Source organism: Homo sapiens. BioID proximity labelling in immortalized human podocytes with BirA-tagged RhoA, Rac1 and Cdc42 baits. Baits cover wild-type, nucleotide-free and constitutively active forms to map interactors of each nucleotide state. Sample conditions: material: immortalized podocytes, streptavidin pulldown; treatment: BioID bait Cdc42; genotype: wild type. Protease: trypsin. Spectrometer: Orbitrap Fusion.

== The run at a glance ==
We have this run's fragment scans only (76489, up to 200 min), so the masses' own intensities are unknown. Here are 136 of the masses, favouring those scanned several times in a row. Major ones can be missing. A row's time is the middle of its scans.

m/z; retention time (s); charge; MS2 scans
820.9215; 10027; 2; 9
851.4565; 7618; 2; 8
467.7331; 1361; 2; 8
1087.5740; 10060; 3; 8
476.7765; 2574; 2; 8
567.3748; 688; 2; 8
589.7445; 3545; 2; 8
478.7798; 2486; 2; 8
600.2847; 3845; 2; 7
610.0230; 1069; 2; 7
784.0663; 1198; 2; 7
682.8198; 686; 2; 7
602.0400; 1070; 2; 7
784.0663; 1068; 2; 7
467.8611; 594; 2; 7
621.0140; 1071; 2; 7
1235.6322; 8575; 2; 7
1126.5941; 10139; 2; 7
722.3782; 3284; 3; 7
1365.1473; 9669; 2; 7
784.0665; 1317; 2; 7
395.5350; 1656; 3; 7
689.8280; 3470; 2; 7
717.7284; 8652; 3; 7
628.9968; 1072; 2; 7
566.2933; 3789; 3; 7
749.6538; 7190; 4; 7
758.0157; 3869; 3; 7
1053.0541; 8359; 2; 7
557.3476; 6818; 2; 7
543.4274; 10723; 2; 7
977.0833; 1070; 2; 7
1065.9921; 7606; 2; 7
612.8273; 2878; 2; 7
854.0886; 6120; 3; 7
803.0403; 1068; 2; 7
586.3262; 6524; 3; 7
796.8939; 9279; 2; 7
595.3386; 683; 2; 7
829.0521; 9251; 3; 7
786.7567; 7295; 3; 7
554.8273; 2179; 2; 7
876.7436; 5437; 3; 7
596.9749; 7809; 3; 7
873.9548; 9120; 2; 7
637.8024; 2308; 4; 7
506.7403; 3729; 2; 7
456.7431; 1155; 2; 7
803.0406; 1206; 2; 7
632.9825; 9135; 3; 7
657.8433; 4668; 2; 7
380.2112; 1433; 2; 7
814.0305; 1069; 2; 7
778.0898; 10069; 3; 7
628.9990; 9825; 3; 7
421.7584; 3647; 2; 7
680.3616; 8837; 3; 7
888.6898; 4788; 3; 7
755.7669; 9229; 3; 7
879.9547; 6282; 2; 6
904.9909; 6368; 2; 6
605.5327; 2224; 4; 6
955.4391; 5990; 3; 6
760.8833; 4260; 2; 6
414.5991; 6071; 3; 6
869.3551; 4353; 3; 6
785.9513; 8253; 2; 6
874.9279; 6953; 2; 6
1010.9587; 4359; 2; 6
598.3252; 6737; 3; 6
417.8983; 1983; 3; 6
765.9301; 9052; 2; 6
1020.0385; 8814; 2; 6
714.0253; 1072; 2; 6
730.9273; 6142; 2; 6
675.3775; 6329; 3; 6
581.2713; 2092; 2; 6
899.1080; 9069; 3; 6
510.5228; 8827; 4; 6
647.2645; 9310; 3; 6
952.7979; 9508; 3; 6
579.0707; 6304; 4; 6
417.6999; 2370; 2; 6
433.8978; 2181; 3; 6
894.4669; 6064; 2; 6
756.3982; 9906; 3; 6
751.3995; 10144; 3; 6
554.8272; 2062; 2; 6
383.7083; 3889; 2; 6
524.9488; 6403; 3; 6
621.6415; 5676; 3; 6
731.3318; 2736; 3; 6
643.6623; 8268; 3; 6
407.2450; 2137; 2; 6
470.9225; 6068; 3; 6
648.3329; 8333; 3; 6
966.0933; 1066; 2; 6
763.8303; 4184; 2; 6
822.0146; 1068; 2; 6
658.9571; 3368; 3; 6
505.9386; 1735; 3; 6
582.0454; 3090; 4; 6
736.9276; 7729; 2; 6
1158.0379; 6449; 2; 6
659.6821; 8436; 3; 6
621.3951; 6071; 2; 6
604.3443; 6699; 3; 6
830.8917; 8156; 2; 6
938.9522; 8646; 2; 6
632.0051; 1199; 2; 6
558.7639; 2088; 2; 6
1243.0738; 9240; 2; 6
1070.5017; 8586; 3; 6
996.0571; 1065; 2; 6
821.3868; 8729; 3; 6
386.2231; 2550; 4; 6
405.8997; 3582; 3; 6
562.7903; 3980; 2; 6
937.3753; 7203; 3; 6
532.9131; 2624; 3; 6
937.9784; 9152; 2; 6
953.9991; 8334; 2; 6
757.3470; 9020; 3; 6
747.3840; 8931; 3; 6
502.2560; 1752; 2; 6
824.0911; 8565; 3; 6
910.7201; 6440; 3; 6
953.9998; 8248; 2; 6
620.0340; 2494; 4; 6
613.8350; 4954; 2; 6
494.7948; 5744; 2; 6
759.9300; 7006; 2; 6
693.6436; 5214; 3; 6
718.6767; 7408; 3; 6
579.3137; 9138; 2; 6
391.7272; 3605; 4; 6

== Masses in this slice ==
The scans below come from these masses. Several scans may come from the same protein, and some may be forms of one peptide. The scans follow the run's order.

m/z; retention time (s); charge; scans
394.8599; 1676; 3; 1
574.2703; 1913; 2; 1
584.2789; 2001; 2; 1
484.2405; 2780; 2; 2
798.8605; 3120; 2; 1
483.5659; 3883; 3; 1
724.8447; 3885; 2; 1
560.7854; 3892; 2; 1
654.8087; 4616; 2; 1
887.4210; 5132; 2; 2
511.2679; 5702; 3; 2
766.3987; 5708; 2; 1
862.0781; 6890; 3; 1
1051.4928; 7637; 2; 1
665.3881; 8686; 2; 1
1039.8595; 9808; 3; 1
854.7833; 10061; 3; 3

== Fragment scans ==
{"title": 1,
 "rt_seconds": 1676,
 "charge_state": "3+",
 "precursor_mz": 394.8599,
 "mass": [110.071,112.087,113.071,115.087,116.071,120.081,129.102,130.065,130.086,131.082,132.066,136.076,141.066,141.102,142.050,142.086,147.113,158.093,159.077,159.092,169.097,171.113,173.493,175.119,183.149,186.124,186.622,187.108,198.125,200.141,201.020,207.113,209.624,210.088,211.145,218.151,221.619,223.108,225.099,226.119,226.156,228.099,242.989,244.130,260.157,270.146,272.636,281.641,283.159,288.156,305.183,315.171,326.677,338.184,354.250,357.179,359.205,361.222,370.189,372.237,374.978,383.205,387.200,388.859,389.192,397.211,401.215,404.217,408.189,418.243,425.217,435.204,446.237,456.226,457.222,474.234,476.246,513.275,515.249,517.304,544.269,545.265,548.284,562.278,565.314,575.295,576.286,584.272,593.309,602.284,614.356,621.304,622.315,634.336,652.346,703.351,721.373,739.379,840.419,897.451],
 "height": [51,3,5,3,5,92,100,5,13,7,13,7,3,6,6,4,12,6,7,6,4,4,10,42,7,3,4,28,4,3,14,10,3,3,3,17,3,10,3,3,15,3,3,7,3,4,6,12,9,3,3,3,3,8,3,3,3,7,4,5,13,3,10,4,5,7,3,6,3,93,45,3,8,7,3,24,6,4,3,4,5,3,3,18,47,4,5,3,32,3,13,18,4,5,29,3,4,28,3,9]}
Peak annotations: 175.12 (y(1)); 338.18 (y(2)); 425.22 (y(3)); 562.28 (y(4)); 281.64 (y(4)^2); 387.20 (b(3)); 474.23 (b(4)); 621.30 (b(5)); 158.09 (y(1)-17); 408.19 (y(3)-17); 544.27 (y(4)-18); 272.64 (y(4)-18^2); 456.23 (b(4)-18); 359.21 (a(3)); 446.24 (a(4)); 593.31 (a(5)); 388.86 (prec-18^3); 389.19 (prec-17^3); 110.07 (imm. H); 112.09 (imm. R-17); 120.08 (imm. F); 136.08 (imm. Y)
Leading candidate: RTESFHSYR, very high
Protein: BTB/POZ domain-containing protein KCTD3 (KCTD3, Q9Y597)

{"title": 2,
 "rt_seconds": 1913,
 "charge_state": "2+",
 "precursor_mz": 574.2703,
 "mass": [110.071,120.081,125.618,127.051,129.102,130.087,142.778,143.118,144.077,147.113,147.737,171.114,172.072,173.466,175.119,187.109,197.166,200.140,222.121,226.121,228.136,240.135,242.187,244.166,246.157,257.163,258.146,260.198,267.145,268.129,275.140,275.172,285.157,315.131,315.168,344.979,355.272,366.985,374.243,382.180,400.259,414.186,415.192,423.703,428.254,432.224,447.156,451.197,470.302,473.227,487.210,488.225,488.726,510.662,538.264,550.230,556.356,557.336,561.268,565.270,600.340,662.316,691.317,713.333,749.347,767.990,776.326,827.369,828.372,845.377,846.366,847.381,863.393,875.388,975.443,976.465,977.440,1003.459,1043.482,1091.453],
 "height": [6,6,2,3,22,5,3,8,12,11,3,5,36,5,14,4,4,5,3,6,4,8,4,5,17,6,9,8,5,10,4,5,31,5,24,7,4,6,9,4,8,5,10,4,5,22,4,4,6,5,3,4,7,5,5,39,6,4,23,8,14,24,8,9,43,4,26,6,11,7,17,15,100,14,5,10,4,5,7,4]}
Peak annotations: 175.12 (y(1)); 246.16 (y(2)); 432.22 (y(4)); 561.27 (y(5)); 662.32 (y(6)); 749.35 (y(7)); 863.39 (y(8)); 976.47 (y(9)); 172.07 (b(2)); 285.16 (b(3)); 415.19 (y(4)-17); 845.38 (y(8)-18); 846.37 (y(8)-17); 267.15 (b(3)-18); 268.13 (b(3)-17); 382.18 (b(4)-17); 144.08 (a(2)); 257.16 (a(3)); 565.27 (prec-18^2); 143.12 (internal-GL-28); 171.11 (internal-GL); 200.14 (internal-LN-28); 228.14 (internal-LN); 315.17 (internal-LNS)
Leading candidate: NGLNSTEGEAR, very high
Protein: BTB/POZ domain-containing protein KCTD3 (KCTD3, Q9Y597)

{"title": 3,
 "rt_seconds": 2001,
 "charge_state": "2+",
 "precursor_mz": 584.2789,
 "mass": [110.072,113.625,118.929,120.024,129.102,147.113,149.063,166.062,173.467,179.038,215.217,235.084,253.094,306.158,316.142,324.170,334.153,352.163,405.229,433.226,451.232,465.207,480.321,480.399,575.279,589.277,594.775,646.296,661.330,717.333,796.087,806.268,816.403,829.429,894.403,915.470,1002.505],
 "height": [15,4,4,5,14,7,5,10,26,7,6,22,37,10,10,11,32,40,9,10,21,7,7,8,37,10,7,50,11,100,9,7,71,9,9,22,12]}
Peak annotations: 589.28 (y(7)); 646.30 (y(8)); 717.33 (y(9)); 816.40 (y(10)); 915.47 (y(11)); 1002.51 (y(12)); 166.06 (b(1)); 253.09 (b(2)); 352.16 (b(3)); 451.23 (b(4)); 235.08 (b(2)-18); 334.15 (b(3)-18); 433.23 (b(4)-18); 324.17 (a(3)); 575.28 (prec-18^2); 110.07 (imm. H)
Leading candidate: (fo)-HSVVAGGGGGEGR, high
Protein: La-related protein 1 (LARP1, Q6PKG0)

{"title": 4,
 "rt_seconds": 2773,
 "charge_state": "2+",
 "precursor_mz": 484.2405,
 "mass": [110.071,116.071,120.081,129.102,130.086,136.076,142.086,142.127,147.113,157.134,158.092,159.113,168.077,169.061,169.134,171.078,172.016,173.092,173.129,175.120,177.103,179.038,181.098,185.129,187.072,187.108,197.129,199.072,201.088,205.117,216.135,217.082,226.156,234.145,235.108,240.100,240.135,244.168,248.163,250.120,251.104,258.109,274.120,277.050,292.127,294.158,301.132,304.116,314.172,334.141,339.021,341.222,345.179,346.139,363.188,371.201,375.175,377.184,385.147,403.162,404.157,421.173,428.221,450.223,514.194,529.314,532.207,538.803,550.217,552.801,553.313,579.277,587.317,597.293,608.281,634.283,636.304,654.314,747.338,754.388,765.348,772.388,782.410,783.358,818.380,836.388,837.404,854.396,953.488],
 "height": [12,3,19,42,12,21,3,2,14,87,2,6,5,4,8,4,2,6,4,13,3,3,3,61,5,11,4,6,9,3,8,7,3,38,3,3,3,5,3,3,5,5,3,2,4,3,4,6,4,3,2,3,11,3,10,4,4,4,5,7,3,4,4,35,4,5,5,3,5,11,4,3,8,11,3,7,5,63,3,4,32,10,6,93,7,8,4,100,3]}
Peak annotations: 147.11 (y(1)); 234.15 (y(2)); 363.19 (y(3)); 450.22 (y(4)); 597.29 (y(5)); 654.31 (y(6)); 783.36 (y(7)); 854.40 (y(8)); 185.13 (b(2)); 314.17 (b(3)); 371.20 (b(4)); 129.10 (y(1)-18); 130.09 (y(1)-17); 216.14 (y(2)-18); 345.18 (y(3)-18); 579.28 (y(5)-18); 636.30 (y(6)-18); 765.35 (y(7)-18); 836.39 (y(8)-18); 157.13 (a(2)); 169.06 (internal-EG-18); 173.09 (internal-AE-28); 187.07 (internal-EG); 199.07 (internal-SE-18); 201.09 (internal-AE); 217.08 (internal-SE); 235.11 (internal-FS); 240.10 (internal-AEG-18); 258.11 (internal-AEG); 304.12 (internal-SES); 334.14 (internal-EGF); 421.17 (internal-EGFS); 120.08 (imm. F)
Leading candidate: IAEGFSESK, very high
Protein: BTB/POZ domain-containing protein KCTD3 (KCTD3, Q9Y597)

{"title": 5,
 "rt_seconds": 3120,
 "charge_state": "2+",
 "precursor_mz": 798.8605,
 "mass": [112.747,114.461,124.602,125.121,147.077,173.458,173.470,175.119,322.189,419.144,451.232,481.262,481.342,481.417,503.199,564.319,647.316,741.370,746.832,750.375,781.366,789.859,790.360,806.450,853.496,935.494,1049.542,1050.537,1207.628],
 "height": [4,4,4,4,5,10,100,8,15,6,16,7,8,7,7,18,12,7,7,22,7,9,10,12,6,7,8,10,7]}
Peak annotations: 175.12 (y(1)); 322.19 (y(2)); 451.23 (y(3)); 564.32 (y(4)); 806.45 (y(6)); 935.49 (y(7)); 1049.54 (y(8)); 647.32 (y(10)^2); 419.14 (b(4)); 746.83 (y(12)-17^2); 147.08 (a(2)); 789.86 (prec-18^2); 790.36 (prec-17^2); 1050.54 (y(8) iso1)
Leading candidate: SSEDENENKIEFR, very high
Protein: BTB/POZ domain-containing protein KCTD3 (KCTD3, Q9Y597)

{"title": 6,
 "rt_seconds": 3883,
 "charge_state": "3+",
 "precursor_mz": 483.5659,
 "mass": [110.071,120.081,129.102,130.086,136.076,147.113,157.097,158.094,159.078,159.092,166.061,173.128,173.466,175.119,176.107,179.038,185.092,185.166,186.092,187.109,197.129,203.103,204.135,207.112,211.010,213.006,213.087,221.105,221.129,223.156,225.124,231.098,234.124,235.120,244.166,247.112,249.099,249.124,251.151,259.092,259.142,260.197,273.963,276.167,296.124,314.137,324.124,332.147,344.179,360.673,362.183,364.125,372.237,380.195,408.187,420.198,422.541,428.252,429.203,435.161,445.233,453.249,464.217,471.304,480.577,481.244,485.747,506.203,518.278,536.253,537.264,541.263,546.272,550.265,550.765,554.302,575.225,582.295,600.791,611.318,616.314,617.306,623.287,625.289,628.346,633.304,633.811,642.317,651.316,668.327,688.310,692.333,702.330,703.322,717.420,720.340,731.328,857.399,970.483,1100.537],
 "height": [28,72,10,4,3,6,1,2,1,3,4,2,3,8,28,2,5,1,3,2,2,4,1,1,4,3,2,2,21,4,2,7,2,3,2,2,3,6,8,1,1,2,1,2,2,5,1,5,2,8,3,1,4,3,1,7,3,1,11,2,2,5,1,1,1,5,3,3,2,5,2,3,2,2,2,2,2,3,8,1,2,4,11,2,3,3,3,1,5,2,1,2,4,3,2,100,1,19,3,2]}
Peak annotations: 175.12 (y(1)); 276.17 (y(2)); 536.25 (y(4)); 623.29 (y(5)); 720.34 (y(6)); 360.67 (y(6)^2); 857.40 (y(7)); 429.20 (y(7)^2); 970.48 (y(8)); 485.75 (y(8)^2); 550.27 (y(9)^2); 600.79 (y(10)^2); 651.32 (y(11)^2); 249.12 (b(2)); 158.09 (y(1)-17); 259.14 (y(2)-17); 702.33 (y(6)-18); 420.20 (y(7)-18^2); 541.26 (y(9)-18^2); 221.13 (a(2)); 157.10 (internal-PS-28); 185.09 (internal-PS); 203.10 (internal-TT); 213.09 (internal-TE-18); 223.16 (internal-IH-28); 231.10 (internal-TE); 235.12 (internal-HP); 251.15 (internal-IH); 314.14 (internal-TTE-18); 332.15 (internal-TTE); 362.18 (internal-EIH-18); 380.20 (internal-EIH); 445.23 (internal-TTEI); 481.24 (internal-TEIH); 110.07 (imm. H); 120.08 (imm. F); 550.77 (y(9)^2 iso1)
Leading candidate: FTTEIHPSC(cm)VTR, very high
Protein: Ephrin type-A receptor 2 (EPHA2, P29317)

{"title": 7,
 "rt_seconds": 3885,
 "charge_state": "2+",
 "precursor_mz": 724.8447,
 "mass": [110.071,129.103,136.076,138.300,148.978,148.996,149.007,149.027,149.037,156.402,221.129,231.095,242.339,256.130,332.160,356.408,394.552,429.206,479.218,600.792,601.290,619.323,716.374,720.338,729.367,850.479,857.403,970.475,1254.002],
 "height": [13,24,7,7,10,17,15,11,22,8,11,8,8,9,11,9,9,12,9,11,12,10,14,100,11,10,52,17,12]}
The same neutral mass as scan 6, in a different charge state and at about the same time. Recurring here: that scan's y(6), y(7), y(7)^2, y(8) and y(10)^2.
Peak annotations: 720.34 (y(6)); 857.40 (y(7)); 429.21 (y(7)^2); 970.48 (y(8)); 600.79 (y(10)^2); 479.22 (b(4)); 729.37 (b(6)); 332.16 (b(3)-18); 221.13 (a(2)); 110.07 (imm. H); 601.29 (y(10)^2 iso1)
Leading candidate: FTTEIHPSC(cm)VTR, high
Protein: Ephrin type-A receptor 2 (EPHA2, P29317)

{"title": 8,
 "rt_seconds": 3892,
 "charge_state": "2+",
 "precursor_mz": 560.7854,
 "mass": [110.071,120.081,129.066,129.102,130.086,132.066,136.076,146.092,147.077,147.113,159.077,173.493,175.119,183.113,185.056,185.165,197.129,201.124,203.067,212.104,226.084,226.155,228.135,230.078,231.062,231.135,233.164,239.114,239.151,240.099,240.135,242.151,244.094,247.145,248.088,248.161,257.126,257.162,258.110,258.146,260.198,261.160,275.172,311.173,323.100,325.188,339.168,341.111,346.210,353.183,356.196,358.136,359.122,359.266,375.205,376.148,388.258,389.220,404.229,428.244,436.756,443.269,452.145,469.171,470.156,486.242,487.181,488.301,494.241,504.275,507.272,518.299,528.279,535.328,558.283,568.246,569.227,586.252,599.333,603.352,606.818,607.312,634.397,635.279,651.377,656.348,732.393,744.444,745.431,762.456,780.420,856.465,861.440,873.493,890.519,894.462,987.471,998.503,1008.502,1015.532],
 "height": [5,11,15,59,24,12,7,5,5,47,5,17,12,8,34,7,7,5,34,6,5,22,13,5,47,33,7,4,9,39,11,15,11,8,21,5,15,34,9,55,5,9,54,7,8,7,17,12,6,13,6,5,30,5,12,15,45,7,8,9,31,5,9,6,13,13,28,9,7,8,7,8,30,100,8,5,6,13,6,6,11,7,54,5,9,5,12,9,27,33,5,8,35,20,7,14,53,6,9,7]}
Peak annotations: 147.11 (y(1)); 275.17 (y(2)); 388.26 (y(3)); 535.33 (y(4)); 634.40 (y(5)); 762.46 (y(6)); 890.52 (y(7)); 231.06 (b(2)); 359.12 (b(3)); 487.18 (b(4)); 586.25 (b(5)); 129.10 (y(1)-18); 130.09 (y(1)-17); 257.16 (y(2)-18); 258.15 (y(2)-17); 518.30 (y(4)-17); 745.43 (y(6)-17); 873.49 (y(7)-17); 341.11 (b(3)-18); 469.17 (b(4)-18); 470.16 (b(4)-17); 568.25 (b(5)-18); 569.23 (b(5)-17); 203.07 (a(2)); 228.14 (internal-QV); 233.16 (internal-FI-28); 242.15 (internal-IQ); 244.09 (internal-DQ); 247.15 (internal-VF); 257.13 (internal-QQ); 261.16 (internal-FI); 356.20 (internal-QQV); 375.21 (internal-QVF); 389.22 (internal-FIQ); 120.08 (imm. F)
Leading candidate: DDQQVFIQK, very high
Protein: BTB/POZ domain-containing protein KCTD3 (KCTD3, Q9Y597) (or a close relative)

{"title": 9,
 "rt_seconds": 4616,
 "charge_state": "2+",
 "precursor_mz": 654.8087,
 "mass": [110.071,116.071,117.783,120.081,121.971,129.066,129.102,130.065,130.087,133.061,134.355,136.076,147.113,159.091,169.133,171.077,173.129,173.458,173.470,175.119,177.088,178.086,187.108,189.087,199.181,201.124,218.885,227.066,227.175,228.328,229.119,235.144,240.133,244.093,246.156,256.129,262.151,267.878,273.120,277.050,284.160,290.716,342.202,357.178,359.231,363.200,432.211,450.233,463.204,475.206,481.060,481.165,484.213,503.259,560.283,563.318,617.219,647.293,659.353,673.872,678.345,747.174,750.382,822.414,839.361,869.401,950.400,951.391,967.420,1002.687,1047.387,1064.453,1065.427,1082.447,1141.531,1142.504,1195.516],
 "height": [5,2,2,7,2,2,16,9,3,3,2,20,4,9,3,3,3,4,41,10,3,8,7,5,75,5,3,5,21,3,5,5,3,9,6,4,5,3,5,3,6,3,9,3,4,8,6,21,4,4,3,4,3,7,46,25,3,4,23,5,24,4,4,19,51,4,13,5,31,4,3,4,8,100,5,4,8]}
Peak annotations: 175.12 (y(1)); 262.15 (y(2)); 363.20 (y(3)); 450.23 (y(4)); 563.32 (y(5)); 678.35 (y(6)); 839.36 (y(7)); 967.42 (y(8)); 484.21 (y(8)^2); 1082.45 (y(9)); 1195.52 (y(10)); 227.18 (b(2)); 342.20 (b(3)); 950.40 (y(8)-17); 475.21 (y(8)-18^2); 1065.43 (y(9)-17); 199.18 (a(2)); 171.08 (internal-ST-18); 173.13 (internal-LS-28); 189.09 (internal-ST); 201.12 (internal-LS); 229.12 (internal-LD); 244.09 (internal-DQ); 277.05 (internal-C(cm)D); 357.18 (internal-LDQ)
Leading candidate: LLDQC(cm)DLSTSR, very high
Protein: BTB/POZ domain-containing protein KCTD3 (KCTD3, Q9Y597)

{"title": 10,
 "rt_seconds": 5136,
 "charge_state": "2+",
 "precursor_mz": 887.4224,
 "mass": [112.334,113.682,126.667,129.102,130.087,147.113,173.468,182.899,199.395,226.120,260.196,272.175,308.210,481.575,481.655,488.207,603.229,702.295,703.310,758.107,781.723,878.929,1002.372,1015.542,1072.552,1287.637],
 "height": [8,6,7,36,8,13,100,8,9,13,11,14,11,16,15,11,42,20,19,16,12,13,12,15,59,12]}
Peak annotations: 147.11 (y(1)); 260.20 (y(2)); 1015.54 (y(9)); 1072.55 (y(10)); 488.21 (b(4)); 603.23 (b(5)); 702.30 (b(6)); 129.10 (y(1)-18); 130.09 (y(1)-17)
Leading candidate: (fo)-SEDKDVGGPTEEELLK, very low
Protein: BTB/POZ domain-containing protein KCTD3 (KCTD3, Q9Y597), if the peptide is right

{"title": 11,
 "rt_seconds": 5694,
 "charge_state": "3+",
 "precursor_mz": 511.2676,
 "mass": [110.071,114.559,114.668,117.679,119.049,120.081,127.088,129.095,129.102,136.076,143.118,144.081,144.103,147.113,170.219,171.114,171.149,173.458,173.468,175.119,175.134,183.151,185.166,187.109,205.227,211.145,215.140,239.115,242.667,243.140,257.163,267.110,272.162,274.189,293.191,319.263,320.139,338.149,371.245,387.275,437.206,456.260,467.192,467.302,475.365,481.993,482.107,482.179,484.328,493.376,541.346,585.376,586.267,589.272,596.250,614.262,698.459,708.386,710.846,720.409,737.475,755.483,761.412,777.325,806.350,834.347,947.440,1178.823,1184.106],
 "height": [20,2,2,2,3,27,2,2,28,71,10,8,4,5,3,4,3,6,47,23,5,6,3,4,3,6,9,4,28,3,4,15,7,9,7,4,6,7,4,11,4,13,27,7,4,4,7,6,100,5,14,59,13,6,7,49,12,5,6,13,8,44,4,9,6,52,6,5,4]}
Peak annotations: 175.12 (y(1)); 274.19 (y(2)); 387.28 (y(3)); 484.33 (y(4)); 242.67 (y(4)^2); 585.38 (y(5)); 293.19 (y(5)^2); 698.46 (y(6)); 755.48 (y(7)); 267.11 (b(2)); 338.15 (b(3)); 467.19 (b(4)); 614.26 (b(5)); 777.33 (b(6)); 834.35 (b(7)); 947.44 (b(8)); 257.16 (y(2)-17); 467.30 (y(4)-17); 737.48 (y(7)-18); 320.14 (b(3)-18); 596.25 (b(5)-18); 239.12 (a(2)); 586.27 (a(5)); 806.35 (a(7)); 143.12 (internal-GI-28); 171.11 (internal-GI); 183.15 (internal-PL-28); 211.15 (internal-PL); 215.14 (internal-IT); 272.16 (internal-GIT); 110.07 (imm. H); 120.08 (imm. F); 136.08 (imm. Y)
Leading candidate: HEAEFYGITPLVR, very high
Protein: BTB/POZ domain-containing protein KCTD3 (KCTD3, Q9Y597)

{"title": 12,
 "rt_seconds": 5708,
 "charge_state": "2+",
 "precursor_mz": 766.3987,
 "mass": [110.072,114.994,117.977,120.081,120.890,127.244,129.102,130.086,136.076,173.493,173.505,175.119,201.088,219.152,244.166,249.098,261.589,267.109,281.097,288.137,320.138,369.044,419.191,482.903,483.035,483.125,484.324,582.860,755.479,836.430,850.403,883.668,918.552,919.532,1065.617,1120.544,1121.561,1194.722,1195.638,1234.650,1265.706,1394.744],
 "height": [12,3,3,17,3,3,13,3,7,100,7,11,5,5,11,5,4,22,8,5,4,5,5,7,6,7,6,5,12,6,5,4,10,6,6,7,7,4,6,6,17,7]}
The same neutral mass as scan 11, in a different charge state and at about the same time. The peaks in common include that scan's b(2), y(1), y(4) and y(7).
Peak annotations: 175.12 (y(1)); 484.32 (y(4)); 755.48 (y(7)); 918.55 (y(8)); 1065.62 (y(9)); 1265.71 (y(11)); 1394.74 (y(12)); 267.11 (b(2)); 249.10 (b(2)-18); 320.14 (b(3)-18); 110.07 (imm. H); 120.08 (imm. F); 136.08 (imm. Y)
Leading candidate: HEAEFYGITPLVR, very high
Protein: BTB/POZ domain-containing protein KCTD3 (KCTD3, Q9Y597)

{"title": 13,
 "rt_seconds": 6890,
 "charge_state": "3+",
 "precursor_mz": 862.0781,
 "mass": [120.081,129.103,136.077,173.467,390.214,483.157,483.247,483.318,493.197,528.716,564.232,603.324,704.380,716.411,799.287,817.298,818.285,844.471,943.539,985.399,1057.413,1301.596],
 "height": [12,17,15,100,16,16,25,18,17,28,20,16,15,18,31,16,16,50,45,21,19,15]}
Peak annotations: 390.21 (y(4)); 603.32 (y(6)); 716.41 (y(7)); 844.47 (y(8)); 943.54 (y(9)); 817.30 (b(8)); 985.40 (b(10)); 493.20 (b(10)^2); 528.72 (b(11)^2); 564.23 (b(12)^2); 799.29 (b(8)-18); 120.08 (imm. F)
Leading candidate: (ac)-AGGHC(cm)GSFPAAAAGSGEIVQLNVGGTR, high
Protein: BTB/POZ domain-containing protein KCTD3 (KCTD3, Q9Y597)

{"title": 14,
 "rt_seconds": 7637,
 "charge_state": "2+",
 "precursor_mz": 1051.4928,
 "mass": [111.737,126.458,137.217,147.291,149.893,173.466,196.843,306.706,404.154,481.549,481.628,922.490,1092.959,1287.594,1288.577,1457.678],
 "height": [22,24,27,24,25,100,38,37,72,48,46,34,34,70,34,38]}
Peak annotations: 1287.59 (y(11)); 1457.68 (y(13)); 404.15 (b(3))
Leading candidate: IC(cm)EIQAVDC(cm)TTISSFTVR, low
Protein: BTB/POZ domain-containing protein KCTD3 (KCTD3, Q9Y597), if the peptide is right

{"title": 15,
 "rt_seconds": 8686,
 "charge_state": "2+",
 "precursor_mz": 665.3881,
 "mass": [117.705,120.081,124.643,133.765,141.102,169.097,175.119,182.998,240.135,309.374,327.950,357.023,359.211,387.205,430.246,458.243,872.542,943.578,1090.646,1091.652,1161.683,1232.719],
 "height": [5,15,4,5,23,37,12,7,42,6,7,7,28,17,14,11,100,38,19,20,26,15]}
Peak annotations: 175.12 (y(1)); 872.54 (y(7)); 943.58 (y(8)); 1090.65 (y(9)); 1161.68 (y(10)); 1232.72 (y(11)); 169.10 (b(2)); 240.14 (b(3)); 387.21 (b(4)); 458.24 (b(5)); 141.10 (a(2)); 359.21 (a(4)); 430.25 (a(5)); 120.08 (imm. F); 1091.65 (y(9) iso1)
Leading candidate: PAAFAPILNFLR, very high
Protein: BTB/POZ domain-containing protein KCTD3 (KCTD3, Q9Y597)

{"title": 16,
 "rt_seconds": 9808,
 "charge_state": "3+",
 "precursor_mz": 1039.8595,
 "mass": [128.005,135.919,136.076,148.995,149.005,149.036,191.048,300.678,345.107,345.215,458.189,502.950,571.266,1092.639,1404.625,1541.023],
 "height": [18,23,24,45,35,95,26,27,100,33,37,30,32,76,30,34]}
Peak annotations: 345.22 (y(3)); 1092.64 (y(10)); 345.11 (b(3)); 458.19 (b(4)); 571.27 (b(5)); 136.08 (imm. Y)
Leading candidate: DNDLLVTELYHDPSNDAITALSVYLTPK, low
Protein: BTB/POZ domain-containing protein KCTD3 (KCTD3, Q9Y597), if the peptide is right

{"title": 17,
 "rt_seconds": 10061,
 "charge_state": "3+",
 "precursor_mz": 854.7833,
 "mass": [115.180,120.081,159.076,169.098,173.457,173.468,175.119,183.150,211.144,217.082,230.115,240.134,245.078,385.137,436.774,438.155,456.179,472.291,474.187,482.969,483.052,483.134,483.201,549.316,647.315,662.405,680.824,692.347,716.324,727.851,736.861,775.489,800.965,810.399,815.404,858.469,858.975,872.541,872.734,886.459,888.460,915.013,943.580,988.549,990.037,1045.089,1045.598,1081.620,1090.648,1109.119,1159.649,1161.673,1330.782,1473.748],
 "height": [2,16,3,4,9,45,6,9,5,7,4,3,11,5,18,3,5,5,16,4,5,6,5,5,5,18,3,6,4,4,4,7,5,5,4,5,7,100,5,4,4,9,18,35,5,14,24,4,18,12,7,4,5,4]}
Against scan 15, the neutral mass is about 1232.57 Da heavier. Shared peaks include scan 15's y(1), y(7), y(8), y(9) and y(10).
Peak annotations: 175.12 (y(1)); 549.32 (y(4)); 662.41 (y(5)); 775.49 (y(6)); 872.54 (y(7)); 436.77 (y(7)^2); 943.58 (y(8)); 472.29 (y(8)^2); 1090.65 (y(9)); 1161.67 (y(10)); 800.97 (y(14)^2); 858.47 (y(15)^2); 915.01 (y(16)^2); 988.55 (y(17)^2); 1045.09 (y(18)^2); 1109.12 (y(20)^2); 1159.65 (y(21)^2); 245.08 (b(2)); 474.19 (b(5)); 736.86 (b(14)^2); 810.40 (b(15)^2); 385.14 (b(4)-18); 456.18 (b(5)-18); 716.32 (b(7)-18); 727.85 (b(14)-18^2); 217.08 (a(2)); 159.08 (internal-TG); 169.10 (internal-PA); 183.15 (internal-PI-28); 211.14 (internal-PI); 230.12 (internal-TGA); 240.13 (internal-PAA); 120.08 (imm. F); 858.98 (y(15)^2 iso1); 1045.60 (y(18)^2 iso1)
Leading candidate: DETGAIFIDRDPAAFAPILNFLR, very high
Protein: BTB/POZ domain-containing protein KCTD3 (KCTD3, Q9Y597)

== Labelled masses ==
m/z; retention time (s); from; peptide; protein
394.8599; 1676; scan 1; RTESFHSYR; KCTD3
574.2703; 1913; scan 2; NGLNSTEGEAR; KCTD3
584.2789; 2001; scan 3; (fo)-HSVVAGGGGGEGR; LARP1
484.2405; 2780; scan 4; IAEGFSESK; KCTD3
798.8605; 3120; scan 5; SSEDENENKIEFR; KCTD3
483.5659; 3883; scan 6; FTTEIHPSC(cm)VTR; EPHA2
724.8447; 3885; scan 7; FTTEIHPSC(cm)VTR; EPHA2
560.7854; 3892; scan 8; DDQQVFIQK; KCTD3 (or a close relative)
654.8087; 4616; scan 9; LLDQC(cm)DLSTSR; KCTD3
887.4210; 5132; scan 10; (fo)-SEDKDVGGPTEEELLK (only a guess); KCTD3, if the peptide is right
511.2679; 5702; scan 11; HEAEFYGITPLVR; KCTD3
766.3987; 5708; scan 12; HEAEFYGITPLVR; KCTD3
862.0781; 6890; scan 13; (ac)-AGGHC(cm)GSFPAAAAGSGEIVQLNVGGTR; KCTD3
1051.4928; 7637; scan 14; IC(cm)EIQAVDC(cm)TTISSFTVR (uncertain); KCTD3, if the peptide is right
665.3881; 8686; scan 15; PAAFAPILNFLR; KCTD3
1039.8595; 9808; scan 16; DNDLLVTELYHDPSNDAITALSVYLTPK (uncertain); KCTD3, if the peptide is right
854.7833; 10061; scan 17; DETGAIFIDRDPAAFAPILNFLR; KCTD3

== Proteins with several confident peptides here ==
- Scans 1, 2, 4, 5, 8, 9, 11, 12, 13, 15 and 17: 10 peptides of BTB/POZ domain-containing protein KCTD3 (KCTD3, Q9Y597). These scans cover residues 2-28, 57-79, 95-107, 150-160, 495-503, 595-605, 661-669, 731-739 and 742-754 of its 815 residues. 1 of the peptides could also come from a close relative. Scans 10, 14 and 16 may belong here too.